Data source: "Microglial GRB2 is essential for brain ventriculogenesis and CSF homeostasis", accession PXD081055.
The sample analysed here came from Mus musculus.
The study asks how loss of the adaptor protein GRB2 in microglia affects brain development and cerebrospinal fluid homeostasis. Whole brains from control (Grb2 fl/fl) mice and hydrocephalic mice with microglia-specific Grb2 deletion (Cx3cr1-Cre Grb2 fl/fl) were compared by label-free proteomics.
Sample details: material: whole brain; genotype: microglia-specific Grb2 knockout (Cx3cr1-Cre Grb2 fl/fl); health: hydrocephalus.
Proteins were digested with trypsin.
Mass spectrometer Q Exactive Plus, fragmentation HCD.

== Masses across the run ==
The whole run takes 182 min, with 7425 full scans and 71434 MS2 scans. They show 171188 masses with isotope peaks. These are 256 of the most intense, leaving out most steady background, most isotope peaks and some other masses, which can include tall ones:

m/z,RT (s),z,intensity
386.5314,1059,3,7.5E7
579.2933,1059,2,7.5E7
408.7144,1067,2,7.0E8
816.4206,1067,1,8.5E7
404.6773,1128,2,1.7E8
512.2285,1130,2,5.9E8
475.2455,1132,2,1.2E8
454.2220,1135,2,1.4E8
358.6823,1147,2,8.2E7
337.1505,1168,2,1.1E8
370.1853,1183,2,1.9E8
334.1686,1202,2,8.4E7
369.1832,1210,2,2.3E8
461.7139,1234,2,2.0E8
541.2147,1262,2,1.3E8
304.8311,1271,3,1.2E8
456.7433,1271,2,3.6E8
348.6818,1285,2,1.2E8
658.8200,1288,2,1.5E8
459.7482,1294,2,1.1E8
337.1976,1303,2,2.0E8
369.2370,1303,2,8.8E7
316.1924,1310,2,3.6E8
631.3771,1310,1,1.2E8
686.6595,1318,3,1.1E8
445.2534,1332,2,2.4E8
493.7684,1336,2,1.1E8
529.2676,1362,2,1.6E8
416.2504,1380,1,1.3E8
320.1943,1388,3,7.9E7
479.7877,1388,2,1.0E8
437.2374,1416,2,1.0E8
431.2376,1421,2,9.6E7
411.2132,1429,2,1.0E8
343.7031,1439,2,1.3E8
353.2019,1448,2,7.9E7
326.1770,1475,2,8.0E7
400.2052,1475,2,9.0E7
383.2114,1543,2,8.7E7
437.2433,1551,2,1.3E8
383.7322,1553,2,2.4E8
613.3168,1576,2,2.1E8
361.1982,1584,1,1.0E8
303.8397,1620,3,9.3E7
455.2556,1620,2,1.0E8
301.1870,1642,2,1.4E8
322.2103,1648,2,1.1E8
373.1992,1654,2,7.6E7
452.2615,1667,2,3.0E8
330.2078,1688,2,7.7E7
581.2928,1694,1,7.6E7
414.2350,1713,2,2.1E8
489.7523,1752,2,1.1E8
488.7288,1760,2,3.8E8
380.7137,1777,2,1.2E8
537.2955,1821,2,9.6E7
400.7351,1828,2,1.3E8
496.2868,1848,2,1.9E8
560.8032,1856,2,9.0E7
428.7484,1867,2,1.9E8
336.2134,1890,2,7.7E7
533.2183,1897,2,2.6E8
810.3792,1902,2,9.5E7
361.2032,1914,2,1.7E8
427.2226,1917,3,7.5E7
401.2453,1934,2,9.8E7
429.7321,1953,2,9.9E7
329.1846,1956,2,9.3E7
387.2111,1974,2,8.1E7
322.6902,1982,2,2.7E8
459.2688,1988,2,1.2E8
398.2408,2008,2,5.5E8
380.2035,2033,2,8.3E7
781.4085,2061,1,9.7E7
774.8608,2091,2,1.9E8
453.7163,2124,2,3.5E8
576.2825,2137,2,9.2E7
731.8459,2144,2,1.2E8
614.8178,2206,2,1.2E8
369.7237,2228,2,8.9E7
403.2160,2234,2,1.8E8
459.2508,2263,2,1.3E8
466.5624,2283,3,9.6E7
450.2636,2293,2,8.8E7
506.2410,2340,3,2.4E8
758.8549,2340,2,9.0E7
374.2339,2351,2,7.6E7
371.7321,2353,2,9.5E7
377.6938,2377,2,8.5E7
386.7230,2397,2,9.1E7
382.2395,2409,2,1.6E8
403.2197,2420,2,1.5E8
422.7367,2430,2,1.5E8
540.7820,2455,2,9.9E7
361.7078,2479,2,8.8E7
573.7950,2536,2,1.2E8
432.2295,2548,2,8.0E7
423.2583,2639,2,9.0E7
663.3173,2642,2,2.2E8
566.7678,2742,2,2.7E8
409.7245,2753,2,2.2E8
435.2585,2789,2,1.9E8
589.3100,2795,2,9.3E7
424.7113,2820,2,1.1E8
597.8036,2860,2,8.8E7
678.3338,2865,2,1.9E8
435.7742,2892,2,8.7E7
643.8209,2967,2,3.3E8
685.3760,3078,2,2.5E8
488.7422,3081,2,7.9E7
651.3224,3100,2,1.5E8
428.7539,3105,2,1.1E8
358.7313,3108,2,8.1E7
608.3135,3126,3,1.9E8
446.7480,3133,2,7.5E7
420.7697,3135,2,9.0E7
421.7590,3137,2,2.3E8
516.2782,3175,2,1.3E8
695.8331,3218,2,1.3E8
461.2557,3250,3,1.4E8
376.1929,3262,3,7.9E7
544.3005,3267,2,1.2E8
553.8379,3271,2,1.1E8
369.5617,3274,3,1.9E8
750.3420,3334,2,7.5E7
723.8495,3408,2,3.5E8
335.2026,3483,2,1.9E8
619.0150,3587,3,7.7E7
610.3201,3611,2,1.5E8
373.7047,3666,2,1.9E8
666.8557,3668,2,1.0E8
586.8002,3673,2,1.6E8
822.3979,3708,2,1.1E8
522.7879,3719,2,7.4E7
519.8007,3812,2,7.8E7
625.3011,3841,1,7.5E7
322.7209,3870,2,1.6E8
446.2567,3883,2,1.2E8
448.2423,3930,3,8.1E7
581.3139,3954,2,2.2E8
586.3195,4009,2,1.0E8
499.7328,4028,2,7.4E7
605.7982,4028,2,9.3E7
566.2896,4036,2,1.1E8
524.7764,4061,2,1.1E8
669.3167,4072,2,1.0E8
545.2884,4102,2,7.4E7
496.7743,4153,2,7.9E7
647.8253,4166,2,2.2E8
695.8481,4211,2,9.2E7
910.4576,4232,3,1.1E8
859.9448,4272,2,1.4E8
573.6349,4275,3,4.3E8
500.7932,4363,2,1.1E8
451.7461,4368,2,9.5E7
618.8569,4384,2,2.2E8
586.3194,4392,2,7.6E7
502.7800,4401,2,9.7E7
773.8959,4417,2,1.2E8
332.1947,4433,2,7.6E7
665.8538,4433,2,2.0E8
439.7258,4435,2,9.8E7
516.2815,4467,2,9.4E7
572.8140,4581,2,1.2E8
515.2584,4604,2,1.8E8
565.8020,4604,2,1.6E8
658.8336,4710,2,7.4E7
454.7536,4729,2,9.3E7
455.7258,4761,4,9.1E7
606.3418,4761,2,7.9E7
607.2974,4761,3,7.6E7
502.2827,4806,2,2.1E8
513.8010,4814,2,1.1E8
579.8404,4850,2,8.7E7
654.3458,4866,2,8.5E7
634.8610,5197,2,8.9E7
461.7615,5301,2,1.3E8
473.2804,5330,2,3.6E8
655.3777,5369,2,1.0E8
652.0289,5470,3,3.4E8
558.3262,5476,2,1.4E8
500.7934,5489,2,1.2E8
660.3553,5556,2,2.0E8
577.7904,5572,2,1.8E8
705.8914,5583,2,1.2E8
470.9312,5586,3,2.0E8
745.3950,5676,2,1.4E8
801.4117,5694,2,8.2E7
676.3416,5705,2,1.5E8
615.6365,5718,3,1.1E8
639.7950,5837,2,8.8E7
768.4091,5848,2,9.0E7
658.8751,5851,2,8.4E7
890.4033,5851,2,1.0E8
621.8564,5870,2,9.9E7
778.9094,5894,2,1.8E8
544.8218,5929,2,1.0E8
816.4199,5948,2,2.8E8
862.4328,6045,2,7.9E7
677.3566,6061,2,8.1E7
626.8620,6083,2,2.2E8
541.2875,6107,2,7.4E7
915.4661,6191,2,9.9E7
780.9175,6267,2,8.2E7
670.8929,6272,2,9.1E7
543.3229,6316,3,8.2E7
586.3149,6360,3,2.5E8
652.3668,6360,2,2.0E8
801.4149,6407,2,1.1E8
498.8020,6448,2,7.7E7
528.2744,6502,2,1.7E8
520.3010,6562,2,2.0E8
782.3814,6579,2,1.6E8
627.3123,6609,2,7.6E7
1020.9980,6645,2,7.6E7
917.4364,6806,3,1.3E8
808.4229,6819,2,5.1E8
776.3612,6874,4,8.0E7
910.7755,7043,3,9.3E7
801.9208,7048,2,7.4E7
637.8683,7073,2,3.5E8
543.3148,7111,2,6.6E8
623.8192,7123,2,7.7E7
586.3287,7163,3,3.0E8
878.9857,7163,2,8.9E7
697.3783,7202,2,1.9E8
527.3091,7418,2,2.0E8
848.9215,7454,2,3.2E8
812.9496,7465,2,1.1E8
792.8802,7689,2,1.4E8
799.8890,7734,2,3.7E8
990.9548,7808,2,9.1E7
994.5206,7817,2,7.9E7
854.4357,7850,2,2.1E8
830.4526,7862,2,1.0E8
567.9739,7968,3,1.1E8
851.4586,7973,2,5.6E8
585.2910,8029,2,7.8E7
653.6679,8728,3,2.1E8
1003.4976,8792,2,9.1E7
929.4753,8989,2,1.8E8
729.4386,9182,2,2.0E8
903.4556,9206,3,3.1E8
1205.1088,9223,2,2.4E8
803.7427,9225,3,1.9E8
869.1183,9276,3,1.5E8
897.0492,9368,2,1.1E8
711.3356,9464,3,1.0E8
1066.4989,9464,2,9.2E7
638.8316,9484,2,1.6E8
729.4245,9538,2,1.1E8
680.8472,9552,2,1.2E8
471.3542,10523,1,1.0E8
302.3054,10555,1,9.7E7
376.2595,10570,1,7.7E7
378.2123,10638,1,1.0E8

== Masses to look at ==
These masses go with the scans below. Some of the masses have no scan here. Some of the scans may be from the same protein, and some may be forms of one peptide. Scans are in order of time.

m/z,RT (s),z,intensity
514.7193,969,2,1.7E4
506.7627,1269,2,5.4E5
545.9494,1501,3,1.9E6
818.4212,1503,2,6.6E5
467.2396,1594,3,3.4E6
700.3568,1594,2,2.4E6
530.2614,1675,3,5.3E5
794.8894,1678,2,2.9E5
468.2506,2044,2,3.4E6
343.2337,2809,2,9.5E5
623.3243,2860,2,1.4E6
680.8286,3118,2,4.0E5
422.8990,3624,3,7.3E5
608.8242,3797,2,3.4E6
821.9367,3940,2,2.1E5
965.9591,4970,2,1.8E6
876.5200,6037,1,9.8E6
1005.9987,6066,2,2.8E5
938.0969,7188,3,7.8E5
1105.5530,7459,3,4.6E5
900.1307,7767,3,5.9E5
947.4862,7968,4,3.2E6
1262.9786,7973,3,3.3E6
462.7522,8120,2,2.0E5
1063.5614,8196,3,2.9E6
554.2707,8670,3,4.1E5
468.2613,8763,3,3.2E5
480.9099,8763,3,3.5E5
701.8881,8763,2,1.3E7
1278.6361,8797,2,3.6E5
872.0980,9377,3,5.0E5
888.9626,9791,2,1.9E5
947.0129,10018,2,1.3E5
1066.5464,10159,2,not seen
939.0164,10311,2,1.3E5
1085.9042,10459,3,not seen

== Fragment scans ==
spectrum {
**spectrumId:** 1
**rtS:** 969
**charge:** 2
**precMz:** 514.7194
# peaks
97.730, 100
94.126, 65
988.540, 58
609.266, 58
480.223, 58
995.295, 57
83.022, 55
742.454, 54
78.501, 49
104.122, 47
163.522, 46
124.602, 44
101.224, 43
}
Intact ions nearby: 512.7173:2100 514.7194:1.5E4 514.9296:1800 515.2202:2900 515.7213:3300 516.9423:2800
Best hit: GTSSSEM[Oxidation]SAR
Probability: 0.60
Lower-ranked matches: none
Protein: Protocadherin Fat 3 (Fat3, Q8BNA6), if the peptide is right
Fragment assignments: 480.223 [y4], 609.266 [y5]

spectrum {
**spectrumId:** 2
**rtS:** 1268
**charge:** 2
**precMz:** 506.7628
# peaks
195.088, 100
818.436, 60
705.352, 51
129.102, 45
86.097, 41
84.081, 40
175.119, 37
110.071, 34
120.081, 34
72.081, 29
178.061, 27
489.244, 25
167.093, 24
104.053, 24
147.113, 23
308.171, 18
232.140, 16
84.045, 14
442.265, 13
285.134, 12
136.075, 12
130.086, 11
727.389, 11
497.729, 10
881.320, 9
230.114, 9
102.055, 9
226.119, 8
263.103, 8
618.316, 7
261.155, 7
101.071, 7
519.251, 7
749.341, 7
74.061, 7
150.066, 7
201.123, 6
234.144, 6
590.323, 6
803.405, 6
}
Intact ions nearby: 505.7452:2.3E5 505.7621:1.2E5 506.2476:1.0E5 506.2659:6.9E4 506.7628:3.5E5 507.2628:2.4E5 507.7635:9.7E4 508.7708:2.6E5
Best hit: GHLSNSIER
Probability: 0.99
Lower-ranked matches: none
Protein: Transmembrane protein 132B (Tmem132b, F7BAB2)
Fragment assignments: 84.045 [imm(E-H2O)], 86.097 [imm(L/I)], 102.055 [imm(E)], 110.071 [imm(H)], 167.093 [a2], 175.119 [y1], 195.088 [b2], 201.123 [int(LS)], 308.171 [b3], 618.316 [y5], 705.352 [y6], 818.436 [y7]

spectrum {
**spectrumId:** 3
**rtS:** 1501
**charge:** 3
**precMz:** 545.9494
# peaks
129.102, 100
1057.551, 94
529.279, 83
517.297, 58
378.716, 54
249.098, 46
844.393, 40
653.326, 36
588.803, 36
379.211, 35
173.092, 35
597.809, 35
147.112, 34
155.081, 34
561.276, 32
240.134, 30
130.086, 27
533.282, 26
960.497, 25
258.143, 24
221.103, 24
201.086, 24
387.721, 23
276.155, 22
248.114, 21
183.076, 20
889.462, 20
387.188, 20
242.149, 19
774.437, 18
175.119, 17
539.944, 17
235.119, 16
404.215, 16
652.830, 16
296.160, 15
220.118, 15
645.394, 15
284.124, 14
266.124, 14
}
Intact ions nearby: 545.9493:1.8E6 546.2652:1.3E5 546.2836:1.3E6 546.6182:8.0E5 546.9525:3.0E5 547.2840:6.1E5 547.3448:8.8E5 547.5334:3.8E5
Best hit: EAIQHPADEKLQEK
Probability: 0.99
Lower-ranked matches: none
Protein: CYFIP-related Rac1 interactor B (Cyrib, Q921M7)
Fragment assignments: 129.102 [y1-H2O], 130.086 [y1-NH3], 147.112 [y1], 173.092 [a2], 183.076 [b2-H2O], 201.086 [b2], 235.119 [int(HP)], 242.149 [int(IQ)], 258.143 [y2-H2O], 266.124 [int(QH)], 276.155 [y2], 284.124 [int(PAD)], 296.160 [b3-H2O], 378.716 [y6-H2O++], 379.211 [y6-NH3++], 387.188 [y3-NH3], 387.721 [y6++], 404.215 [y3], 517.297 [y4], 529.279 [y9++], 539.944 [p-H2O+++], 561.276 [b5-H2O], 588.803 [y10-H2O++], 597.809 [y10++], 645.394 [y5], 652.830 [y11-H2O++], 653.326 [y11-NH3++], 774.437 [y6], 844.393 [b8-H2O], 889.462 [y7], 960.497 [y8], 1057.551 [y9]

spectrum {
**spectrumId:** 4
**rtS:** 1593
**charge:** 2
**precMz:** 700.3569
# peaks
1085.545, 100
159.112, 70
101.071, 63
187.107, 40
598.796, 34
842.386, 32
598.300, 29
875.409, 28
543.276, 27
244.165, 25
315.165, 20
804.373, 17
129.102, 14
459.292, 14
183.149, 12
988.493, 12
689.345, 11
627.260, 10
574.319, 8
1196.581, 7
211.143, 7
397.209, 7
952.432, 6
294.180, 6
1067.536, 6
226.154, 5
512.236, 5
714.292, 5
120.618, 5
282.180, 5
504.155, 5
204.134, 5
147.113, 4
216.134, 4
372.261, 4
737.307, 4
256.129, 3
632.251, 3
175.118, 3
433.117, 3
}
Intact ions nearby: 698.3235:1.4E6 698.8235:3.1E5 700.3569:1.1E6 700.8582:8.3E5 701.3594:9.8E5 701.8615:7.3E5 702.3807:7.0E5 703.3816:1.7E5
Best hit: SVQPLADDDSKPK
Probability: 0.99
Lower-ranked matches: none
Protein: Dual specificity calcium/calmodulin-dependent 3',5'-cyclic nucleotide phosphodiesterase 1B (Pde1b, Q01065)
Fragment assignments: 101.071 [imm(Q)], 129.102 [y1-H2O], 147.113 [y1], 159.112 [a2], 183.149 [int(PL-CO)], 187.107 [b2], 211.143 [int(PL)], 216.134 [int(SK)], 226.154 [y2-H2O], 244.165 [y2], 282.180 [int(PLA)], 315.165 [b3], 372.261 [y3], 397.209 [int(PLAD)], 433.117 [int(DDDS)], 459.292 [y4], 512.236 [int(PLADD)], 543.276 [y10++], 574.319 [y5], 598.300 [y11-H2O++], 598.796 [y11-NH3++], 627.260 [int(PLADDD)], 689.345 [y6], 804.373 [y7], 875.409 [y8], 988.493 [y9], 1067.536 [y10-H2O], 1085.545 [y10], 1196.581 [y11-NH3]

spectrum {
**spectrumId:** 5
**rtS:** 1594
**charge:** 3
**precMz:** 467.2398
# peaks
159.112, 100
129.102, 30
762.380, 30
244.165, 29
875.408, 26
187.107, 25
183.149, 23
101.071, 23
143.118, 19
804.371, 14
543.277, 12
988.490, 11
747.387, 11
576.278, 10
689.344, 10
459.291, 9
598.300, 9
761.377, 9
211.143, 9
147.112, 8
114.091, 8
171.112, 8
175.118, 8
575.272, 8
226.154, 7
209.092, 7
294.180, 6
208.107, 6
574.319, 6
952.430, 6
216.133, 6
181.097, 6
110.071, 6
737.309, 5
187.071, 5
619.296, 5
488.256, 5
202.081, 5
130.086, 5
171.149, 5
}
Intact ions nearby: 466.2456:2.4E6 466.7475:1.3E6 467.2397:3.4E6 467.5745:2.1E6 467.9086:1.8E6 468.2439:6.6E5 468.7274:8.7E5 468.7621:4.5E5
The same neutral mass as scan 4, in a different charge state and at about the same time. Recurring here: scan 4's y2, y4, y5, y6, y7, y8, y9 and y10++.
Best hit: SVQPLADDDSKPK
Probability: 0.99
Lower-ranked matches: none
Protein: Dual specificity calcium/calmodulin-dependent 3',5'-cyclic nucleotide phosphodiesterase 1B (Pde1b, Q01065)
Fragment assignments: 101.071 [imm(Q)], 129.102 [y1-H2O], 130.086 [y1-NH3], 147.112 [y1], 159.112 [a2], 183.149 [int(PL-CO)], 187.071 [int(AD)], 187.107 [b2], 211.143 [int(PL)], 216.133 [int(SK)], 226.154 [y2-H2O], 244.165 [y2], 459.291 [y4], 543.277 [y10++], 574.319 [y5], 598.300 [y11-H2O++], 689.344 [y6], 804.371 [y7], 875.408 [y8], 988.490 [y9]

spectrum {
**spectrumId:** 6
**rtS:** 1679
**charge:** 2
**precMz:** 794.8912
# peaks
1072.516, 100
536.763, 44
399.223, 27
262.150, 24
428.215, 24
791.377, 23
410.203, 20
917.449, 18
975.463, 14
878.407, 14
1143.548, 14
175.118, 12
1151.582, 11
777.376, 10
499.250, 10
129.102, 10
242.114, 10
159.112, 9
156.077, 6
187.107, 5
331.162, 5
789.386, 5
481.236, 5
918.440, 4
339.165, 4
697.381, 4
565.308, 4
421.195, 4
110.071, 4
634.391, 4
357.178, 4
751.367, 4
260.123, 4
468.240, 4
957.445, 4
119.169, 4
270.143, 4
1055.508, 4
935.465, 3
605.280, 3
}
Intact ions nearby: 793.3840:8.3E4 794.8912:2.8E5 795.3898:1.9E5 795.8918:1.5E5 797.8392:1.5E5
Best hit: SVTSAAPPSPATTHQH
Probability: 0.99
Lower-ranked matches: none
Protein: A-kinase anchor protein 5 (Akap5, D3YVF0)
Fragment assignments: 110.071 [imm(H)], 156.077 [y1], 159.112 [a2], 187.107 [b2], 242.114 [int(TSA-H2O)], 260.123 [int(TSA)], 270.143 [b3-H2O], 331.162 [int(TSAA)], 357.178 [b4-H2O], 421.195 [y3], 428.215 [b5-H2O], 499.250 [b6-H2O], 536.763 [y10++], 605.280 [y5-H2O], 751.367 [y15++], 791.377 [y7], 878.407 [y8], 957.445 [y9-H2O], 975.463 [y9], 1072.516 [y10], 1143.548 [y11]

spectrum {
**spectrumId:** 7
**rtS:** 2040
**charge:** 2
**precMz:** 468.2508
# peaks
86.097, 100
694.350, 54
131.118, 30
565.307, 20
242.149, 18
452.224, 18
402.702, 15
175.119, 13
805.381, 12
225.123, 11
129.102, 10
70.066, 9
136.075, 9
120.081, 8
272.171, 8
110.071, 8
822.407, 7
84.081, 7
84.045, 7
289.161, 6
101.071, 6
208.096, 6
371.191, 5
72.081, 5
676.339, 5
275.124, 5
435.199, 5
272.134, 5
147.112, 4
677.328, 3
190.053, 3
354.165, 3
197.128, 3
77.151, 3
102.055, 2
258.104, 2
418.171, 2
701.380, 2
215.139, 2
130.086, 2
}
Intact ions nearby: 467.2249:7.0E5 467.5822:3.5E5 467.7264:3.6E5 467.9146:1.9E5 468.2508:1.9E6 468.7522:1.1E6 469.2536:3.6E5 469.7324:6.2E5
Best hit: LQEIYNR
Probability: 0.99
Lower-ranked matches: none
Protein: Rho guanine nucleotide exchange factor 2 (Arhgef2, Q60875)
Fragment assignments: 84.045 [imm(E-H2O)], 86.097 [imm(L/I)], 101.071 [imm(Q)], 102.055 [imm(E)], 136.075 [imm(Y)], 175.119 [y1], 225.123 [b2-NH3], 242.149 [b2], 272.134 [y2-NH3], 289.161 [y2], 354.165 [b3-NH3], 371.191 [b3], 402.702 [y6-H2O++], 435.199 [y3-NH3], 452.224 [y3], 565.307 [y4], 676.339 [y5-H2O], 677.328 [y5-NH3], 694.350 [y5], 805.381 [y6-NH3], 822.407 [y6]

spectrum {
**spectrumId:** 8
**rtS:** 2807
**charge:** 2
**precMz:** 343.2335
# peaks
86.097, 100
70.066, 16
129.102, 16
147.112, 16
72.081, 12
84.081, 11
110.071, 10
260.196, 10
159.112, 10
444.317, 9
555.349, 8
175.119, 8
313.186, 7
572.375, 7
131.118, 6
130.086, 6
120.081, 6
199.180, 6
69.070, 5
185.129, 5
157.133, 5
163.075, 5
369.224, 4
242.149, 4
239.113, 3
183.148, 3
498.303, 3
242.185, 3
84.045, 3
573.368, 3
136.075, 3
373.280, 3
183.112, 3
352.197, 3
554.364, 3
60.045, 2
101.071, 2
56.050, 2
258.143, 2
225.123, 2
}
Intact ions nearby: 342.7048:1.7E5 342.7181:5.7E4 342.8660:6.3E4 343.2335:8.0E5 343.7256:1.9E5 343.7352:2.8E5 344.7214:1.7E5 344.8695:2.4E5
Best hit: LGAALLK
Probability: 0.99
Lower-ranked matches: none
Protein: Ubiquitin conjugation factor E4 A (Ube4a, E9Q735)
Fragment assignments: 84.081 [imm(K-NH3)], 86.097 [imm(L/I)], 129.102 [y1-H2O], 130.086 [y1-NH3], 147.112 [y1], 157.133 [int(AL-CO)], 185.129 [int(AL)], 242.149 [b3], 242.185 [y2-H2O], 260.196 [y2], 313.186 [b4], 373.280 [y3], 444.317 [y4], 555.349 [y6-NH3], 572.375 [y6]

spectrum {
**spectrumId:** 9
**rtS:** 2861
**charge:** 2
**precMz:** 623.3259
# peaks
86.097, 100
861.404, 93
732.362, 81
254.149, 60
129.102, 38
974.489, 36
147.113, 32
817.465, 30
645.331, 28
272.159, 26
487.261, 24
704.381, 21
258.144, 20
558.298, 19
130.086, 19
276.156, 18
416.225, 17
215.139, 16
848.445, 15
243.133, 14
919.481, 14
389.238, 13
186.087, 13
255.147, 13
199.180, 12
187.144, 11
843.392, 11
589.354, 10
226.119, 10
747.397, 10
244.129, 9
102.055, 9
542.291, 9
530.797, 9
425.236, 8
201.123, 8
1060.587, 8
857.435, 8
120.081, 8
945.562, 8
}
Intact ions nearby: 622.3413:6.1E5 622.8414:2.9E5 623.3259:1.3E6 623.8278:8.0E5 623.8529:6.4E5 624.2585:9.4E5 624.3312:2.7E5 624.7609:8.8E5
Best hit: ASLLESSAAGSPR
Probability: 0.99
Lower-ranked matches: none
Protein: A-kinase anchor protein 5 (Akap5, D3YVF0)
Fragment assignments: 86.097 [imm(L/I)], 102.055 [imm(E)], 201.123 [int(SL)], 215.139 [int(LE-CO)], 243.133 [int(LE)], 254.149 [b3-H2O], 255.147 [y2-NH3], 272.159 [b3], 416.225 [y4], 487.261 [y5], 558.298 [y6], 645.331 [y7], 732.362 [y8], 843.392 [y9-H2O], 861.404 [y9]
Probably co-isolated: ANDKLDTVLEK (2+), giving 147.113 [y1], 186.087 [b2], 276.156 [y2], 389.238 [y3], 542.291 [b5], 589.354 [y5], 704.381 [y6], 817.465 [y7], 857.435 [b8], 945.562 [y8], 1060.587 [y9]

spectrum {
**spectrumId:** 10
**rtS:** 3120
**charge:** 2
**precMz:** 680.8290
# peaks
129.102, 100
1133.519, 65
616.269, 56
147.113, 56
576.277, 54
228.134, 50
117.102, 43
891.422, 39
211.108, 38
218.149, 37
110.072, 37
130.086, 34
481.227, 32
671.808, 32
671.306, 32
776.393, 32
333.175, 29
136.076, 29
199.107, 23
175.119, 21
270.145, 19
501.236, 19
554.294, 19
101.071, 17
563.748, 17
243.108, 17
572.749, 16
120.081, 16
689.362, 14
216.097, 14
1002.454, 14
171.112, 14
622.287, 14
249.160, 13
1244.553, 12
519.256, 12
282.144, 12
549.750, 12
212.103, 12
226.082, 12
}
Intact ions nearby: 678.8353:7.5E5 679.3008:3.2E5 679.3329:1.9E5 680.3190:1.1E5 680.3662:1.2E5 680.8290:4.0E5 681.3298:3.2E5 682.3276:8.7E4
Best hit: VQNQDSLGWDAK
Probability: 0.99
Lower-ranked matches: none
Protein: Iron-sulfur clusters transporter ABCB7, mitochondrial (Abcb7, Q61102)
Fragment assignments: 101.071 [imm(Q)], 129.102 [y1-H2O], 130.086 [y1-NH3], 147.113 [y1], 171.112 [int(LG)], 211.108 [b2-NH3], 218.149 [y2], 228.134 [b2], 243.108 [int(QN)], 333.175 [y3], 519.256 [y4], 576.277 [y5], 622.287 [y11-H2O++], 689.362 [y6], 776.393 [y7], 891.422 [y8], 1002.454 [y9-NH3], 1133.519 [y10], 1244.553 [y11-NH3]

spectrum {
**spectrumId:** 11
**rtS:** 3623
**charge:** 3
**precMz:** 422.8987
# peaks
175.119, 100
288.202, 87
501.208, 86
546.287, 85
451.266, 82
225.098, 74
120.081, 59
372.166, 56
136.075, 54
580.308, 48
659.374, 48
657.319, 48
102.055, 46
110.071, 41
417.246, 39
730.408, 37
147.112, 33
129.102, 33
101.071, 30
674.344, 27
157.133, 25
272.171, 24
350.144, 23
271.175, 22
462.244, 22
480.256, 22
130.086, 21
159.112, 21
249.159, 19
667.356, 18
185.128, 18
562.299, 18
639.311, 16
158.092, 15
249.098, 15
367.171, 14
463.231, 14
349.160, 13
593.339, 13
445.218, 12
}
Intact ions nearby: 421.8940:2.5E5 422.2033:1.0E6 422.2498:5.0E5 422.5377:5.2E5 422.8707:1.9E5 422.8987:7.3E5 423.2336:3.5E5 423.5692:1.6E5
Best hit: QHTLLQEELR
Probability: 0.99
Lower-ranked matches: none
Protein: Rho guanine nucleotide exchange factor 2 (Arhgef2, Q60875)
Fragment assignments: 101.071 [a1], 102.055 [imm(E)], 110.071 [imm(H)], 158.092 [y1-NH3], 175.119 [y1], 249.098 [b2-NH3], 271.175 [y2-NH3], 288.202 [y2], 349.160 [b3-H2O], 350.144 [b3-NH3], 367.171 [b3], 417.246 [y3], 462.244 [b4-H2O], 463.231 [b4-NH3], 480.256 [b4], 546.287 [y4], 593.339 [b5], 657.319 [y5-NH3], 674.344 [y5]

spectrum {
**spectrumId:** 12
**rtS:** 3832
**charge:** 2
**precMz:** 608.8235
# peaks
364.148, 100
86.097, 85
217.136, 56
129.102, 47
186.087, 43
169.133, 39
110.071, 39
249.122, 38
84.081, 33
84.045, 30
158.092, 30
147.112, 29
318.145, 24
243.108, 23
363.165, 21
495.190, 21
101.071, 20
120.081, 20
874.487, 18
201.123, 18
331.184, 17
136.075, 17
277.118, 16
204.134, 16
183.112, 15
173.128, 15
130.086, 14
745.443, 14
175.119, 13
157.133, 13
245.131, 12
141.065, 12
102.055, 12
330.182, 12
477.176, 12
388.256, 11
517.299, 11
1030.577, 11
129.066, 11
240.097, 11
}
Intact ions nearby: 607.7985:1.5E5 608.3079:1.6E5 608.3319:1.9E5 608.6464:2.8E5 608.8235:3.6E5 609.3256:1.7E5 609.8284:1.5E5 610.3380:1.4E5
Best hit: VTEQEIEAIGK
Probability: 0.99
Lower-ranked matches: none
Protein: Deoxyhypusine hydroxylase (Dohh, Q99LN9)
Fragment assignments: 84.045 [imm(E-H2O)], 84.081 [imm(K-NH3)], 86.097 [imm(L/I)], 101.071 [imm(Q)], 102.055 [imm(E)], 129.102 [y1-H2O], 130.086 [y1-NH3], 147.112 [y1], 173.128 [a2], 183.112 [b2-H2O], 201.123 [b2], 204.134 [y2], 388.256 [y4], 517.299 [y5]

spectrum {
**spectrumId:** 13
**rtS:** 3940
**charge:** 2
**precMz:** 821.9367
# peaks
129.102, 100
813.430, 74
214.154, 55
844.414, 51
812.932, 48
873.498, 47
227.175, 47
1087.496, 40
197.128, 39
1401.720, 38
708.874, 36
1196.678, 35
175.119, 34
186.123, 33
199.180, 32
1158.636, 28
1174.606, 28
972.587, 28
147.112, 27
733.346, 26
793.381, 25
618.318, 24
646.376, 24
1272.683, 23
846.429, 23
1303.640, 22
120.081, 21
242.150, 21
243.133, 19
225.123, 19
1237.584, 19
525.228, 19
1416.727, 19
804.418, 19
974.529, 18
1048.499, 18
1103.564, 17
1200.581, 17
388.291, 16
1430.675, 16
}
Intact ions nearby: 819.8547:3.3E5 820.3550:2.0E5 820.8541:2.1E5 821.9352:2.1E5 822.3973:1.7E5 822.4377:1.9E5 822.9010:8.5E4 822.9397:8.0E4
Best hit: QLENGEVNIEELKK
Probability: 0.99
Lower-ranked matches: none
Protein: Dual specificity calcium/calmodulin-dependent 3',5'-cyclic nucleotide phosphodiesterase 1B (Pde1b, Q01065)
Fragment assignments: 129.102 [y1-H2O], 147.112 [y1], 214.154 [a2], 225.123 [b2-NH3], 242.150 [b2], 388.291 [y3], 525.228 [b5-NH3], 646.376 [y5], 812.932 [p-H2O++], 813.430 [p-H2O++ iso1], 873.498 [y7], 1158.636 [y10], 1272.683 [y11], 1401.720 [y12]

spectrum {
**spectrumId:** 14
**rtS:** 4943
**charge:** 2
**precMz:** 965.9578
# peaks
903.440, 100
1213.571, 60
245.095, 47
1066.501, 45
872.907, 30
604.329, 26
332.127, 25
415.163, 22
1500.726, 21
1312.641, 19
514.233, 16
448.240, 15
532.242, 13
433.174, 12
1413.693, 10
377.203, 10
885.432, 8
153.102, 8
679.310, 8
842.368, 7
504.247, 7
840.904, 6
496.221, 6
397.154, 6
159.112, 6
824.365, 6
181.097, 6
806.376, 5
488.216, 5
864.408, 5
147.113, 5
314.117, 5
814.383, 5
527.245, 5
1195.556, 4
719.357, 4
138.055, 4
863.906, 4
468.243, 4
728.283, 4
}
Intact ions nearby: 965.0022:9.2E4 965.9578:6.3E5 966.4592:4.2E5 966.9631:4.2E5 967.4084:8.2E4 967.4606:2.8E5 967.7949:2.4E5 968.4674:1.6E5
Best hit: SVPM[Oxidation]STVFYPSDGVATEK
Probability: 0.99
Lower-ranked matches: none
Protein: Transketolase (Tkt, P40142)
Fragment assignments: 147.113 [y1], 159.112 [a2], 245.095 [int(PM[Oxidation])], 314.117 [int(PM[Oxidation]S-H2O)], 332.127 [int(PM[Oxidation]S)], 377.203 [y3], 433.174 [int(PM[Oxidation]ST)], 448.240 [y4], 527.245 [int(PSDGVA)], 532.242 [int(PM[Oxidation]STV)], 604.329 [y6], 679.310 [int(PM[Oxidation]STVF)], 719.357 [y7], 840.904 [y16-CH4SO++], 863.906 [y16-H2O++], 864.408 [y16-H2O++ iso1], 872.907 [y16++], 885.432 [y9-H2O], 903.440 [y9], 1066.501 [y10], 1195.556 [y11-H2O], 1213.571 [y11], 1312.641 [y12], 1413.693 [y13], 1500.726 [y14]

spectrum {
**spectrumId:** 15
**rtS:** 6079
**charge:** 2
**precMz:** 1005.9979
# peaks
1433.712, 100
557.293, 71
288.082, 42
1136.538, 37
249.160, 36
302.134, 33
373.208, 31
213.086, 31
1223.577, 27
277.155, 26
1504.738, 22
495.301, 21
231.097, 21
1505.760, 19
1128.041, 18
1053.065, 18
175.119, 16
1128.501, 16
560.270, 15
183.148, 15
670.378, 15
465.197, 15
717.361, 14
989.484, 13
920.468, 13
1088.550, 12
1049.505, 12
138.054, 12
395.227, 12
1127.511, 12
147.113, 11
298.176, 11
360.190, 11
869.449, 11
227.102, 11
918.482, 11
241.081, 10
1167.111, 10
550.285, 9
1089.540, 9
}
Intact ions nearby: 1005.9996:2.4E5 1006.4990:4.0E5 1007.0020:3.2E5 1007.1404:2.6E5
Best hit: LYTEAPLSSESYLPSPEK
Probability: 0.99
Lower-ranked matches: none
Protein: Inactive phospholipase C-like protein 1 (Plcl1, Q3USB7)
Fragment assignments: 147.113 [y1], 213.086 [int(TE-H2O)], 227.102 [int(PE)], 231.097 [int(TE)], 249.160 [a2], 277.155 [b2], 298.176 [int(PLS)], 302.134 [int(TEA)], 360.190 [b3-H2O], 373.208 [y3], 395.227 [int(LPSP)], 465.197 [int(YTEA)], 557.293 [y5], 560.270 [b5-H2O], 670.378 [y6], 717.361 [y13++], 920.468 [y8], 1049.505 [y9], 1136.538 [y10], 1223.577 [y11], 1433.712 [y13], 1504.738 [y14]

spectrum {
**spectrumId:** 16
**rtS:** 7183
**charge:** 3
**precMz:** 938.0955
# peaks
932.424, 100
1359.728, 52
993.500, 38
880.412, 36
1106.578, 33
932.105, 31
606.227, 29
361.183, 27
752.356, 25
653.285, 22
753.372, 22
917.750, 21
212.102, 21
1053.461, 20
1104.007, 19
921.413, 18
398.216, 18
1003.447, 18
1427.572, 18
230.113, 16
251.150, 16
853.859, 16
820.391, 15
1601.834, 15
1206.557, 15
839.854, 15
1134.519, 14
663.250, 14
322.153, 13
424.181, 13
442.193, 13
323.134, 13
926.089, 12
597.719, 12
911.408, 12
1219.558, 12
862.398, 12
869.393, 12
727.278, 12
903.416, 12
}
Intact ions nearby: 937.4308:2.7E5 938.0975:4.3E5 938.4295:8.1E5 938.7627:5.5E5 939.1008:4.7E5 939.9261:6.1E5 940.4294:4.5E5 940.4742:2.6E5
Best hit: no confident match

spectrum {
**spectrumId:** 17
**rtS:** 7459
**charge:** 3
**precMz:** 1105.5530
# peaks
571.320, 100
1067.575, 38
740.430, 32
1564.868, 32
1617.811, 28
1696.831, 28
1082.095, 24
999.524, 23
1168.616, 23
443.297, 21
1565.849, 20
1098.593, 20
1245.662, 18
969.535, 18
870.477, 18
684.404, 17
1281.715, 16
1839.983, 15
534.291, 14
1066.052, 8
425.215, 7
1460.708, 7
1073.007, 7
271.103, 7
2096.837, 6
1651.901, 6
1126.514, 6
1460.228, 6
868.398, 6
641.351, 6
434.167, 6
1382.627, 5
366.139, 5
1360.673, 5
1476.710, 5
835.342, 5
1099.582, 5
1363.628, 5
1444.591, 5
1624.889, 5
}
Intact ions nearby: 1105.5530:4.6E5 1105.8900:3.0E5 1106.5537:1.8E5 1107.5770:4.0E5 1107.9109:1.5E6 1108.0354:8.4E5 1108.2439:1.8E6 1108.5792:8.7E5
Best hit: GGFTEDDLTTDPLLSTSPSVITPTEPAEPAKK
Probability: 0.90
Lower-ranked matches: none
Protein: Microtubule-associated protein 9 (Map9, Q3TRR0)
Fragment assignments: 443.297 [y4], 534.291 [y10++], 641.351 [y12++], 740.430 [y7], 835.342 [b8], 1067.575 [y10], 1082.095 [y21++], 1168.616 [y11], 1281.715 [y12], 1564.868 [y15], 1651.901 [y16], 1839.983 [y18]

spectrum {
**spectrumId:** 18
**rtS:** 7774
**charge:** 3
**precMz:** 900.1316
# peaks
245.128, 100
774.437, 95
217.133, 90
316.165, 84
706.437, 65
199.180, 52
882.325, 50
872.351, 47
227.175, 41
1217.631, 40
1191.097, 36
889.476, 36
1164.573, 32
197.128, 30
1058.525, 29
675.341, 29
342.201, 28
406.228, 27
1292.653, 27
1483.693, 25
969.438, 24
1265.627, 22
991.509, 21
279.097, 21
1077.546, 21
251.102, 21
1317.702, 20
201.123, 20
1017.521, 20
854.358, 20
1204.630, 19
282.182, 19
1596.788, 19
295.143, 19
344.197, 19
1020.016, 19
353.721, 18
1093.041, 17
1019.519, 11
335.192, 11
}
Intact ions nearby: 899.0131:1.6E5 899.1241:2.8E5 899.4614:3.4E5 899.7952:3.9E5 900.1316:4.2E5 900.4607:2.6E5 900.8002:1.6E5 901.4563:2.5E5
Best hit: LLLQDPGN[Deamidated]HLISMTSSTTLNLSADR
Probability: 0.70
Lower-ranked matches: LLLQDPGNHLISMTSSTTLNLSADR selected as M+1 (0.15)
Protein: Ubiquitin conjugation factor E4 A (Ube4a, E9Q735)
Fragment assignments under the best match: 199.180 [a2], 227.175 [b2], 675.341 [y6], 889.476 [y8], 1058.525 [y20++], 1077.546 [y10], 1164.573 [y11], 1265.627 [y12], 1483.693 [y14], 1596.788 [y15]

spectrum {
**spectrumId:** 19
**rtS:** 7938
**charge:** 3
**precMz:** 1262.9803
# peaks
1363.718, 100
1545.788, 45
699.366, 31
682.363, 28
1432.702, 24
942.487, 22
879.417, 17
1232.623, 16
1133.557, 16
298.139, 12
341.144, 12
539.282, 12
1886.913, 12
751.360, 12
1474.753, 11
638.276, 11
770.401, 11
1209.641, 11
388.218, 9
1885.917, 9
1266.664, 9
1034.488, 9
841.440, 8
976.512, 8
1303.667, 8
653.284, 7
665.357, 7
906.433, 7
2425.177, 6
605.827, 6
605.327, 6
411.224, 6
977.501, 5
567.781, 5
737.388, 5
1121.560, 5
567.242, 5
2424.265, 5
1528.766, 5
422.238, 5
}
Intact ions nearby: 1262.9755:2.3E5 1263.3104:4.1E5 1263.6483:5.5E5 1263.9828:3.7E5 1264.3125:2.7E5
Best hit: HSEEGLGPVQVVAEIPDQPEALQPGPGITAAPVDSGPK
Probability: 0.90
Lower-ranked matches: none
Protein: Proline-rich transmembrane protein 2 (Prrt2, E9PUL5)
Fragment assignments: 298.139 [int(PEA)], 341.144 [int(PDQ)], 388.218 [y4], 411.224 [int(AEIP)], 422.238 [int(PGPGI)], 539.282 [int(PEALQ)], 567.242 [int(PDQPE)], 605.327 [y13++], 605.827 [y13++ iso1], 638.276 [int(PDQPEA)], 653.284 [b6], 682.363 [y15++], 699.366 [y7], 737.388 [y16-H2O++], 770.401 [y8], 841.440 [y9], 906.433 [b9], 942.487 [y10], 1034.488 [b10], 1121.560 [y23++], 1133.557 [b11], 1209.641 [y13], 1232.623 [b12], 1266.664 [y14], 1303.667 [b13], 1363.718 [y15], 1432.702 [b14], 1474.753 [y16-NH3], 1528.766 [b15-NH3], 1545.788 [b15], 1885.917 [b18], 1886.913 [b18 iso1]

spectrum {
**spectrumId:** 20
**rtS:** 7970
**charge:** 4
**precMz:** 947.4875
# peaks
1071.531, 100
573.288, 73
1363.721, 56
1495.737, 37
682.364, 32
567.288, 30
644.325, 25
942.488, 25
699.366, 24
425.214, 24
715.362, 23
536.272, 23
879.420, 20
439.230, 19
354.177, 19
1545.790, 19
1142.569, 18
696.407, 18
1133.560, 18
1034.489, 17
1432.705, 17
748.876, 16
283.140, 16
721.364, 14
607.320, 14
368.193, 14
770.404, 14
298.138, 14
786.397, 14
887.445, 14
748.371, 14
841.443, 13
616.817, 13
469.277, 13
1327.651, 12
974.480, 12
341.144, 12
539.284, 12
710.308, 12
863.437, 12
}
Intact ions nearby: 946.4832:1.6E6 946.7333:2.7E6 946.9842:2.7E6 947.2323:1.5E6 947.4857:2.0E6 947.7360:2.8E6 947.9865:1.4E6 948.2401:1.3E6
The same neutral mass as scan 19, at another charge. Recurring here: scan 19's b14, b15, y7, y8, y9, y10, y15 and y15++.
Best hit: HSEEGLGPVQVVAEIPDQPEALQPGPGITAAPVDSGPK
Probability: 0.90
Lower-ranked matches: none
Protein: Proline-rich transmembrane protein 2 (Prrt2, E9PUL5)
Fragment assignments: 283.140 [int(QPG)], 298.138 [int(PEA)], 341.144 [int(PDQ)], 539.284 [int(PEALQ)], 567.288 [b11++], 616.817 [b12++], 682.364 [y15++], 699.366 [y7], 710.308 [b7], 770.404 [y8], 841.443 [y9], 942.488 [y10], 1034.489 [b10], 1133.560 [b11], 1363.721 [y15], 1432.705 [b14], 1545.790 [b15]

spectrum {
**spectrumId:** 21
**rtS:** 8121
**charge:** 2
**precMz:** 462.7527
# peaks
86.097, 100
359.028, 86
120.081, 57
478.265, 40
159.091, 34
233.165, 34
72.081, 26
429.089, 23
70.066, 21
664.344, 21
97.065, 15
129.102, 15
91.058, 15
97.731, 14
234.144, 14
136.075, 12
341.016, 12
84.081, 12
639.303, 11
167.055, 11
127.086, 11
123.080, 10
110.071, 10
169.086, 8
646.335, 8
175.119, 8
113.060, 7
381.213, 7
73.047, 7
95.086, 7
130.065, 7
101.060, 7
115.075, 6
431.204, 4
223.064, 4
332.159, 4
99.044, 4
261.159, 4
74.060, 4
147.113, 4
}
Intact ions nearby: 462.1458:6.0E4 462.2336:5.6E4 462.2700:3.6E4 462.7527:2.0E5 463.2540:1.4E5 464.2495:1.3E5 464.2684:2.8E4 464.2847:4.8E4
Best hit: LFWPFSK
Probability: 0.99
Lower-ranked matches: none
Protein: Rab GTPase-activating protein 1 (Rabgap1, A2AWA9)
Fragment assignments: 70.066 [imm(P)], 84.081 [imm(K-NH3)], 86.097 [imm(L/I)], 120.081 [imm(F)], 129.102 [y1-H2O], 147.113 [y1], 159.091 [imm(W)], 233.165 [a2], 234.144 [y2], 261.159 [b2], 332.159 [int(PFS)], 381.213 [y3], 431.204 [int(FWP)], 478.265 [y4], 646.335 [y5-H2O], 664.344 [y5]

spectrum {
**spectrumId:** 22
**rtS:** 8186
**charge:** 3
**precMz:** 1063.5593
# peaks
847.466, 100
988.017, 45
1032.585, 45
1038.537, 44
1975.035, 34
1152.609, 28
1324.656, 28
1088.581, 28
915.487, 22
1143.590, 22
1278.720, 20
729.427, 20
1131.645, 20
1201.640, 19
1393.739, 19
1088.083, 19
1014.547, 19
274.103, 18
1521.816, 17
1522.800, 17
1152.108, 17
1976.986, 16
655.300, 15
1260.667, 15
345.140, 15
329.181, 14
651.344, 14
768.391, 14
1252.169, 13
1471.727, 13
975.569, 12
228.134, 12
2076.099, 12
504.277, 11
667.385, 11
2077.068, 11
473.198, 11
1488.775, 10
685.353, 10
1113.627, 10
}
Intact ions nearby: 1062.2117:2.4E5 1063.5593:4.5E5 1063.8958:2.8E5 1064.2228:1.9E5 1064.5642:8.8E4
Best hit: IVSGEAQTVQVTPENLQDFVGKPVFTVER selected as M+1
Probability: 0.90
Lower-ranked matches: none
Protein: Lon protease homolog, mitochondrial (Lonp1, Q8CGK3)
Fragment assignments: 228.134 [int(VQ)], 274.103 [int(SGE)], 329.181 [int(QTV)], 345.140 [int(SGEA)], 504.277 [y4], 651.344 [y5], 685.353 [b7], 768.391 [b8-H2O], 847.466 [y7], 975.569 [y8], 988.017 [y17++], 1032.585 [y9], 1038.537 [y18++], 1088.083 [y19++], 1088.581 [y19++ iso1], 1113.627 [y10-H2O], 1131.645 [y10], 1143.590 [y20-NH3++], 1152.108 [y20++], 1152.609 [y20++ iso1], 1201.640 [y21++], 1252.169 [y22++], 1260.667 [b24-NH3++], 1278.720 [y11], 1393.739 [y12], 1521.816 [y13], 1975.035 [y17], 2076.099 [y18]

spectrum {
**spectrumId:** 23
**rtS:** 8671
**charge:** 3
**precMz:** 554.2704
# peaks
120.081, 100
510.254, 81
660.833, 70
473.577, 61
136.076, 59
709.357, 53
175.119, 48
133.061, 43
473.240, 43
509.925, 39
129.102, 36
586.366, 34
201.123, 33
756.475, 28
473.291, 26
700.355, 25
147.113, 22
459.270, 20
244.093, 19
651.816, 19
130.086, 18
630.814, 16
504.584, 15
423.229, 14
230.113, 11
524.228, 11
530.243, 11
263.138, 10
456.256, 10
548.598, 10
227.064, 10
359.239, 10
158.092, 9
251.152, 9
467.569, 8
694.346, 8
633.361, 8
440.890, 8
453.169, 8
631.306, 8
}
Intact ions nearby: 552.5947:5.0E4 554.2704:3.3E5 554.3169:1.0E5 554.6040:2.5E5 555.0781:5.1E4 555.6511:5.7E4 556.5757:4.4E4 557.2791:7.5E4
Best hit: DQPPNSVEGLLNALR plus a calcium ion in place of two protons (+37.947 Da), site not determined
Probability: 0.90
Lower-ranked matches: none
Protein: CYFIP-related Rac1 interactor B (Cyrib, Q921M7)
Fragment assignments: 158.092 [y1-NH3], 175.119 [y1], 227.064 [b2-NH3], 244.093 [b2], 359.239 [y3], 440.890 [y12+++], 456.256 [y4-NH3], 473.240 [y13+++], 473.291 [y4], 473.577 [y13+++ iso1], 548.598 [p-NH3+++], 586.366 [y5], 651.816 [y12-H2O++], 660.833 [y12++], 700.355 [y13-H2O++], 709.357 [y13++], 756.475 [y7]

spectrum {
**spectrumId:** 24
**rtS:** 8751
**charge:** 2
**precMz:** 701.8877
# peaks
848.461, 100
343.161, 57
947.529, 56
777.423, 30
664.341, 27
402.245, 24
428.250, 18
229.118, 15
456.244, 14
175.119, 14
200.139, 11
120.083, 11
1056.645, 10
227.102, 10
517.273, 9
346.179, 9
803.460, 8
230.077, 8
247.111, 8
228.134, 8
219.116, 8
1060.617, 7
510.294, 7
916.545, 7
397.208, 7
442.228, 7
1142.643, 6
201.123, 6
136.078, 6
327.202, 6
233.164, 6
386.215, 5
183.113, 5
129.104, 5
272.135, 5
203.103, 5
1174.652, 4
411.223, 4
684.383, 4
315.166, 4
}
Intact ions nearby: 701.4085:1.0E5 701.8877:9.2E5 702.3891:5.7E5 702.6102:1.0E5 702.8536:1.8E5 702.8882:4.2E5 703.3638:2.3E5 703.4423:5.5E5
Best hit: LDNLVAIFDINR
Probability: 0.99
Lower-ranked matches: none
Protein: Transketolase (Tkt, P40142)
Fragment assignments: 120.083 [imm(F)], 175.119 [y1], 200.139 [int(NL-CO)], 201.123 [a2], 228.134 [int(NL)], 229.118 [b2], 230.077 [int(DN)], 272.135 [y2-NH3], 315.166 [a3], 327.202 [int(NLV)], 343.161 [b3], 402.245 [y3], 428.250 [a4], 442.228 [int(DNLV)], 456.244 [b4], 517.273 [y4], 664.341 [y5], 777.423 [y6], 848.461 [y7], 947.529 [y8], 1060.617 [y9], 1174.652 [y10]

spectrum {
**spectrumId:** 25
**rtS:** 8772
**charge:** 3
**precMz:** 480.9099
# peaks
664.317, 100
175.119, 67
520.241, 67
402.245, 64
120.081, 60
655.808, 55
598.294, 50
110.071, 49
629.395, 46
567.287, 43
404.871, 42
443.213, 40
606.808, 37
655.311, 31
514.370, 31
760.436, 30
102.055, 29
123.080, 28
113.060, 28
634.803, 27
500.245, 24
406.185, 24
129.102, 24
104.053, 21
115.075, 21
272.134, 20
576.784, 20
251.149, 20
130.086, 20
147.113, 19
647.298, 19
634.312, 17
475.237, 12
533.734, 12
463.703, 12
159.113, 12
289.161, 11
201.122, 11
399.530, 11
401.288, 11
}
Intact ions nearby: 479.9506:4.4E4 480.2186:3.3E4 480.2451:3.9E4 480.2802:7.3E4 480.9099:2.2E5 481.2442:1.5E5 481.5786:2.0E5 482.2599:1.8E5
Best hit: LDNLVAIFDINR plus a calcium ion in place of two protons (+37.947 Da), site not determined
Probability: 0.40
Lower-ranked matches: none
Protein: Transketolase (Tkt, P40142), if the peptide is right
Fragment assignments: 120.081 [imm(F)], 175.119 [y1], 201.122 [a2], 272.134 [y2-NH3], 289.161 [y2], 402.245 [y3], 404.871 [y10+++], 443.213 [y11+++], 475.237 [p-NH3+++], 598.294 [y10-NH3++], 606.808 [y10++], 655.311 [y11-H2O++], 655.808 [y11-NH3++], 664.317 [y11++]

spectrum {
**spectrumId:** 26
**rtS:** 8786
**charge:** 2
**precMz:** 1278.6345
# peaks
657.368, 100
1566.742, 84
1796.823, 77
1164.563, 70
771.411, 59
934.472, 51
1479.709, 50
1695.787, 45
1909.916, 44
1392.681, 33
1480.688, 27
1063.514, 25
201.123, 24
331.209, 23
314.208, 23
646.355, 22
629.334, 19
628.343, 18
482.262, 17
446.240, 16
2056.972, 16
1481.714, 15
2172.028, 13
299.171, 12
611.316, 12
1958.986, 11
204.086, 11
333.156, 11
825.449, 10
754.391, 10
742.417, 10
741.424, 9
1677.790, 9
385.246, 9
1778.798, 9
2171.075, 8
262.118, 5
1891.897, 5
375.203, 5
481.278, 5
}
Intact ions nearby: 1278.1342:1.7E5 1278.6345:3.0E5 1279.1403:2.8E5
Best hit: TVLANFLTESSDITEYNPTQGVR selected as M+1
Probability: 0.90
Lower-ranked matches: none
Protein: Intraflagellar transport protein 22 homolog (Ift22, Q9DAI2)
Fragment assignments: 201.123 [b2], 262.118 [int(NF)], 299.171 [int(LAN)], 314.208 [b3], 331.209 [y3], 333.156 [int(ANF)], 375.203 [int(NFL)], 385.246 [b4], 446.240 [int(LANF)], 481.278 [b5-H2O], 482.262 [b5-NH3], 628.343 [b6-H2O], 629.334 [b6-NH3], 646.355 [b6], 657.368 [y6], 741.424 [b7-H2O], 742.417 [b7-NH3], 754.391 [y7-NH3], 771.411 [y7], 934.472 [y8], 1063.514 [y9], 1164.563 [y10], 1392.681 [y12], 1479.709 [y13], 1566.742 [y14], 1695.787 [y15], 1796.823 [y16], 1891.897 [y17-H2O], 1909.916 [y17], 2056.972 [y18]

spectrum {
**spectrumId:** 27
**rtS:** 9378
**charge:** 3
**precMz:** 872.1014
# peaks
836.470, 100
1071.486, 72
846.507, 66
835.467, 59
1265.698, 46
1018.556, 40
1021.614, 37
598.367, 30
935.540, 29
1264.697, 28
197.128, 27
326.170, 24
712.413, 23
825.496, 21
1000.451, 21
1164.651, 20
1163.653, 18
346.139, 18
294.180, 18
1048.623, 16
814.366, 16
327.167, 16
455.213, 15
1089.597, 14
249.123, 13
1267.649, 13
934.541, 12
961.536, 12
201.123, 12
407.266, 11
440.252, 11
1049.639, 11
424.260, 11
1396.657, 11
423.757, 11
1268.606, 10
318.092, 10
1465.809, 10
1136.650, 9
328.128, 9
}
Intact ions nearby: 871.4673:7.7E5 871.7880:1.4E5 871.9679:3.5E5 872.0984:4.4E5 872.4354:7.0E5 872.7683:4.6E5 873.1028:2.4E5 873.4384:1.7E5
Best hit: DSDVFLHWAPVEEAGDPTQILFK
Probability: 0.99
Lower-ranked matches: none
Protein: TBC1 domain family member 17 (Tbc1d17, Q8BYH7)
Fragment assignments: 294.180 [y2], 318.092 [b3], 326.170 [int(PVE)], 327.167 [int(PTQ)], 407.266 [y3], 423.757 [y7++], 424.260 [y7++ iso1], 440.252 [int(PTQI)], 455.213 [int(PVEE)], 814.366 [b7], 846.507 [y7], 961.536 [y8], 1000.451 [b8], 1018.556 [y9], 1071.486 [b9], 1089.597 [y10], 1396.657 [b12]

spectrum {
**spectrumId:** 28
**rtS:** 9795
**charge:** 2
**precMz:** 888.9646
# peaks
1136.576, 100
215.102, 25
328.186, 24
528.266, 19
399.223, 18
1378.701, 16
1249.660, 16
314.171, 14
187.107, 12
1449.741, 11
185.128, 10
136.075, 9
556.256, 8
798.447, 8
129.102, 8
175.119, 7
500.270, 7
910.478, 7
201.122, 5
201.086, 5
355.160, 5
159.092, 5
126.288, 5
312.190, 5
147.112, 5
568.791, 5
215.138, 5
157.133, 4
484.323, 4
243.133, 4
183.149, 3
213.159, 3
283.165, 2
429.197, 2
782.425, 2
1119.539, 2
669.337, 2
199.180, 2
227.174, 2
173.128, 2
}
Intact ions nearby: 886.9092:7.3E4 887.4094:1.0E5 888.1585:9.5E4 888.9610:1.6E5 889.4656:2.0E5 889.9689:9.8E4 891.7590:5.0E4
Best hit: DVLAEIPEQLLSYMR
Probability: 0.99
Lower-ranked matches: none
Protein: Copine-9 (Cpne9, Q1RLL3)
Fragment assignments: 136.075 [imm(Y)], 157.133 [int(LA-CO)], 173.128 [int(LS-CO)], 175.119 [y1], 185.128 [int(LA)], 187.107 [a2], 199.180 [int(LL-CO)], 201.086 [int(AE)], 201.122 [int(LS)], 213.159 [int(VL)], 215.102 [b2], 215.138 [int(EI-CO)], 227.174 [int(LL)], 243.133 [int(EI)], 314.171 [int(LAE)], 328.186 [b3], 355.160 [int(PEQ)], 399.223 [b4], 500.270 [a5], 528.266 [b5], 556.256 [y4], 568.791 [y9++], 669.337 [y5], 782.425 [y6], 910.478 [y7], 1119.539 [y9-NH3], 1136.576 [y9], 1249.660 [y10], 1378.701 [y11], 1449.741 [y12]

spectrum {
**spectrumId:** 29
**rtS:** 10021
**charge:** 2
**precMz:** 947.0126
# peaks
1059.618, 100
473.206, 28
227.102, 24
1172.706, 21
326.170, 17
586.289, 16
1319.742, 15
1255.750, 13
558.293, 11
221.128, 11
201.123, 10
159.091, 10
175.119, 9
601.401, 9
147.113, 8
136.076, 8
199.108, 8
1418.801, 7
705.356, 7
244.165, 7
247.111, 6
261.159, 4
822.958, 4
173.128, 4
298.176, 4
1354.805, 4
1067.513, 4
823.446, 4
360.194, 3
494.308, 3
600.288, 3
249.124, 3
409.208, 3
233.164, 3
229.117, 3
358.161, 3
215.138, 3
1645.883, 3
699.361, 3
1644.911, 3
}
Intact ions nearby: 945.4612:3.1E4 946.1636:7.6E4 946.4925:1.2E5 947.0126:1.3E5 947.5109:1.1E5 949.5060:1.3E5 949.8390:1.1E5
Best hit: TFPEVM[Oxidation]IPVFDILLSR
Probability: 0.90
Lower-ranked matches: none
Protein: Ubiquitin conjugation factor E4 A (Ube4a, E9Q735)
Fragment assignments: 173.128 [int(LS-CO)], 175.119 [y1], 199.108 [int(PE-CO)], 201.123 [int(LS)], 221.128 [a2], 227.102 [int(PE)], 229.117 [int(EV)], 247.111 [int(VM[Oxidation])], 249.124 [b2], 326.170 [int(PEV)], 360.194 [int(VM[Oxidation]I)], 473.206 [int(PEVM[Oxidation])], 586.289 [int(PEVM[Oxidation]I)], 601.401 [y5], 822.958 [y14++], 1059.618 [y9], 1172.706 [y10], 1255.750 [y11-CH4SO], 1319.742 [y11], 1354.805 [y12-CH4SO], 1418.801 [y12], 1644.911 [y14]

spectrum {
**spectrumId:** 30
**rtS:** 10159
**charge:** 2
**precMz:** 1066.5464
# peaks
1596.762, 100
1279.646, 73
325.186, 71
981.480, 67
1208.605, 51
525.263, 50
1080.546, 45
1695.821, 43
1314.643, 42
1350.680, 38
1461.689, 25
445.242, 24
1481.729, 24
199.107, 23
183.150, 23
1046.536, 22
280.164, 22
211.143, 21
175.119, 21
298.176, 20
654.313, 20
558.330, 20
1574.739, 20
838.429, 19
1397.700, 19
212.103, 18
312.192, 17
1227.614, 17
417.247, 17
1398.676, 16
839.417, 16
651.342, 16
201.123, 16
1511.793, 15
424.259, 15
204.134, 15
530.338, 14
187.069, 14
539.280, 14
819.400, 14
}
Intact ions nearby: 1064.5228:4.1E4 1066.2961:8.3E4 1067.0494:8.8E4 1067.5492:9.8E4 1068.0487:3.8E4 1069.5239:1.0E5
Best hit: IPTVFLM[Oxidation]SFLEALETGYGK
Probability: 0.90
Lower-ranked matches: none
Protein: Dual specificity calcium/calmodulin-dependent 3',5'-cyclic nucleotide phosphodiesterase 1B (Pde1b, Q01065)
Fragment assignments: 183.150 [a2], 204.134 [y2], 211.143 [b2], 280.164 [int(PTV-H2O)], 298.176 [int(PTV)], 312.192 [b3], 445.242 [int(PTVF)], 525.263 [y5], 558.330 [b5], 654.313 [y6], 838.429 [y8], 1080.546 [y10], 1227.614 [y11], 1314.643 [y12], 1461.689 [y13]

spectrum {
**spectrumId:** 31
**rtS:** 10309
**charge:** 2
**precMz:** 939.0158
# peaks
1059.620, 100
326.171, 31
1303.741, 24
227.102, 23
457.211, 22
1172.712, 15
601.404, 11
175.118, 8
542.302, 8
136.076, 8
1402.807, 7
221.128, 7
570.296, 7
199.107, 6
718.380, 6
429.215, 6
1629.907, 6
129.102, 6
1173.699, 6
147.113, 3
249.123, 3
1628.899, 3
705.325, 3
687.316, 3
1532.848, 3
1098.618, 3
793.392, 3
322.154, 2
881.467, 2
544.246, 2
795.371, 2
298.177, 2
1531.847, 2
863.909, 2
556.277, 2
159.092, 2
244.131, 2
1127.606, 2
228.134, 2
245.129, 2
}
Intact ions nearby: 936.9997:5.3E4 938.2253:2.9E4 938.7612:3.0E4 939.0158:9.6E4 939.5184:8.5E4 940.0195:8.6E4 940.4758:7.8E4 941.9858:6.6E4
Relative to scan 29, the neutral mass is about 15.99 Da lighter. Shared peaks include scan 29's b2, y1, y5, y9 and y10. Moved by the same mass: that scan's y11 to 1303.741, y12 to 1402.807, y14 to 1628.899.
Best hit: TFPEVMIPVFDILLSR
Probability: 0.99
Lower-ranked matches: none
Protein: Ubiquitin conjugation factor E4 A (Ube4a, E9Q735)
Fragment assignments: 175.118 [y1], 199.107 [int(PE-CO)], 221.128 [a2], 227.102 [int(PE)], 245.129 [int(FP)], 249.123 [b2], 326.171 [int(PEV)], 457.211 [b4-H2O], 556.277 [b5-H2O], 570.296 [int(PEVMI)], 601.404 [y5], 687.316 [b6-H2O], 705.325 [b6], 1059.620 [y9], 1172.712 [y10], 1303.741 [y11], 1402.807 [y12], 1531.847 [y13], 1532.848 [y13 iso1], 1628.899 [y14]

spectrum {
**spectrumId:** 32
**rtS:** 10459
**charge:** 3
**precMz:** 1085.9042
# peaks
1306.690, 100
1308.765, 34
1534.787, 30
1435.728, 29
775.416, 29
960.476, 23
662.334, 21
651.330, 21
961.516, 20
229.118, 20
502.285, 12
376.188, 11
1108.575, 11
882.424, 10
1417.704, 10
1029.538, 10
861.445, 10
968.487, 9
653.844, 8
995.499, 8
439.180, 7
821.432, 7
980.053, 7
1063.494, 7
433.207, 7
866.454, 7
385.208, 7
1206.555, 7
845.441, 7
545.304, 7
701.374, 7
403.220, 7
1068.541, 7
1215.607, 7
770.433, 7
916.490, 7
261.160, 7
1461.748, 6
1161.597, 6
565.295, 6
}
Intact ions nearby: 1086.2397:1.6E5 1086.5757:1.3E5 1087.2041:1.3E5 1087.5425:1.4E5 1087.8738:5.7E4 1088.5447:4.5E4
Best hit: TSTLVAQSQIGFIDFIVEPTFSVLTDVAEK
Probability: 0.90
Lower-ranked matches: none
Protein: Dual specificity calcium/calmodulin-dependent 3',5'-cyclic nucleotide phosphodiesterase 1B (Pde1b, Q01065)
Fragment assignments: 229.118 [int(ID)], 261.160 [int(FI)], 376.188 [int(FID)], 385.208 [b4-H2O], 403.220 [b4], 433.207 [int(GFID)], 502.285 [b5], 653.844 [y12++], 662.334 [y6], 701.374 [b7], 775.416 [y7], 961.516 [y9], 1029.538 [b10], 1108.575 [y10], 1161.597 [y21-H2O++], 1306.690 [y12], 1417.704 [y13-H2O], 1435.728 [y13], 1461.748 [b14], 1534.787 [y14]

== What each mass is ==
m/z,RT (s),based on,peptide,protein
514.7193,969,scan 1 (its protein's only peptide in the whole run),GTSSSEM[Oxidation]SAR (uncertain),"Fat3, if the peptide is right (rests on one peptide)"
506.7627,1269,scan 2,GHLSNSIER,Tmem132b
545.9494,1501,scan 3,EAIQHPADEKLQEK,Cyrib
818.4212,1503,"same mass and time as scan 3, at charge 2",EAIQHPADEKLQEK,Cyrib
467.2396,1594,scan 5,SVQPLADDDSKPK,Pde1b
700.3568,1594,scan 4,SVQPLADDDSKPK,Pde1b
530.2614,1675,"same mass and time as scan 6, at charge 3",SVTSAAPPSPATTHQH,Akap5
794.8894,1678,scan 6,SVTSAAPPSPATTHQH,Akap5
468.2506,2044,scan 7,LQEIYNR,Arhgef2
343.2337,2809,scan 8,LGAALLK,Ube4a
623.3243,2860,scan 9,ASLLESSAAGSPR,Akap5
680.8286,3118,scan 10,VQNQDSLGWDAK,Abcb7
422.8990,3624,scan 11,QHTLLQEELR,Arhgef2
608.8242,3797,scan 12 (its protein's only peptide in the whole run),VTEQEIEAIGK,Dohh (rests on one peptide)
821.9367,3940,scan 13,QLENGEVNIEELKK,Pde1b
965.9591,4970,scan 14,SVPM[Oxidation]STVFYPSDGVATEK,Tkt
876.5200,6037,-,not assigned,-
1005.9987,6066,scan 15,LYTEAPLSSESYLPSPEK,Plcl1
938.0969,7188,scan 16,not assigned,-
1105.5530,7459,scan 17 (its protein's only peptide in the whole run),GGFTEDDLTTDPLLSTSPSVITPTEPAEPAKK,Map9 (rests on one peptide)
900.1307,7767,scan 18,LLLQDPGN[Deamidated]HLISMTSSTTLNLSADR (uncertain),Ube4a
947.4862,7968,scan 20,HSEEGLGPVQVVAEIPDQPEALQPGPGITAAPVDSGPK,Prrt2
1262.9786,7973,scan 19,HSEEGLGPVQVVAEIPDQPEALQPGPGITAAPVDSGPK,Prrt2
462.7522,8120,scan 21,LFWPFSK,Rabgap1
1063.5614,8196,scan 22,IVSGEAQTVQVTPENLQDFVGKPVFTVER selected as M+1,Lonp1
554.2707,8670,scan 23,"DQPPNSVEGLLNALR plus a calcium ion in place of two protons (+37.947 Da), site not determined",Cyrib
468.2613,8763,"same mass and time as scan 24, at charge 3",LDNLVAIFDINR,Tkt
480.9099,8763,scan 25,"LDNLVAIFDINR, carrying a calcium ion in place of two protons (+37.947 Da) at an undetermined site (only a guess)","Tkt, if the peptide is right"
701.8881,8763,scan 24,LDNLVAIFDINR,Tkt
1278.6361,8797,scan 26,TVLANFLTESSDITEYNPTQGVR selected as M+1,Ift22
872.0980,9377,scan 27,DSDVFLHWAPVEEAGDPTQILFK,Tbc1d17
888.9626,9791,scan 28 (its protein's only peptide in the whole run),DVLAEIPEQLLSYMR,Cpne9 (rests on one peptide)
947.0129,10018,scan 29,TFPEVM[Oxidation]IPVFDILLSR,Ube4a
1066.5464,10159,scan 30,IPTVFLM[Oxidation]SFLEALETGYGK,Pde1b
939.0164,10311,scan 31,TFPEVMIPVFDILLSR,Ube4a
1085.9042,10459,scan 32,TSTLVAQSQIGFIDFIVEPTFSVLTDVAEK,Pde1b

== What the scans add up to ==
- Scans 3 and 23: 2 peptides of CYFIP-related Rac1 interactor B (Cyrib, Q921M7). These scans cover residues 65-78 and 290-304 of its 324 residues.
- Scans 4, 5, 13, 30 and 32: 4 peptides of Dual specificity calcium/calmodulin-dependent 3',5'-cyclic nucleotide phosphodiesterase 1B (Pde1b, Q01065). These scans cover residues 44-57, 198-216 and 412-454 of its 535 residues.
- Scans 6 and 9: 2 peptides of A-kinase anchor protein 5 (Akap5, D3YVF0). These scans cover residues 241-269 of its 745 residues.
- Scans 7 and 11: 2 peptides of Rho guanine nucleotide exchange factor 2 (Arhgef2, Q60875). These scans cover residues 443-449 and 809-818 of its 985 residues.
- Scans 8, 18, 29 and 31: 3 peptides of Ubiquitin conjugation factor E4 A (Ube4a, E9Q735). These scans cover residues 142-166, 264-279 and 438-444 of its 1028 residues.
- Scans 14 and 24: 2 peptides of Transketolase (Tkt, P40142). These scans cover residues 175-186 and 439-456 of its 623 residues. Scan 25 may belong here too.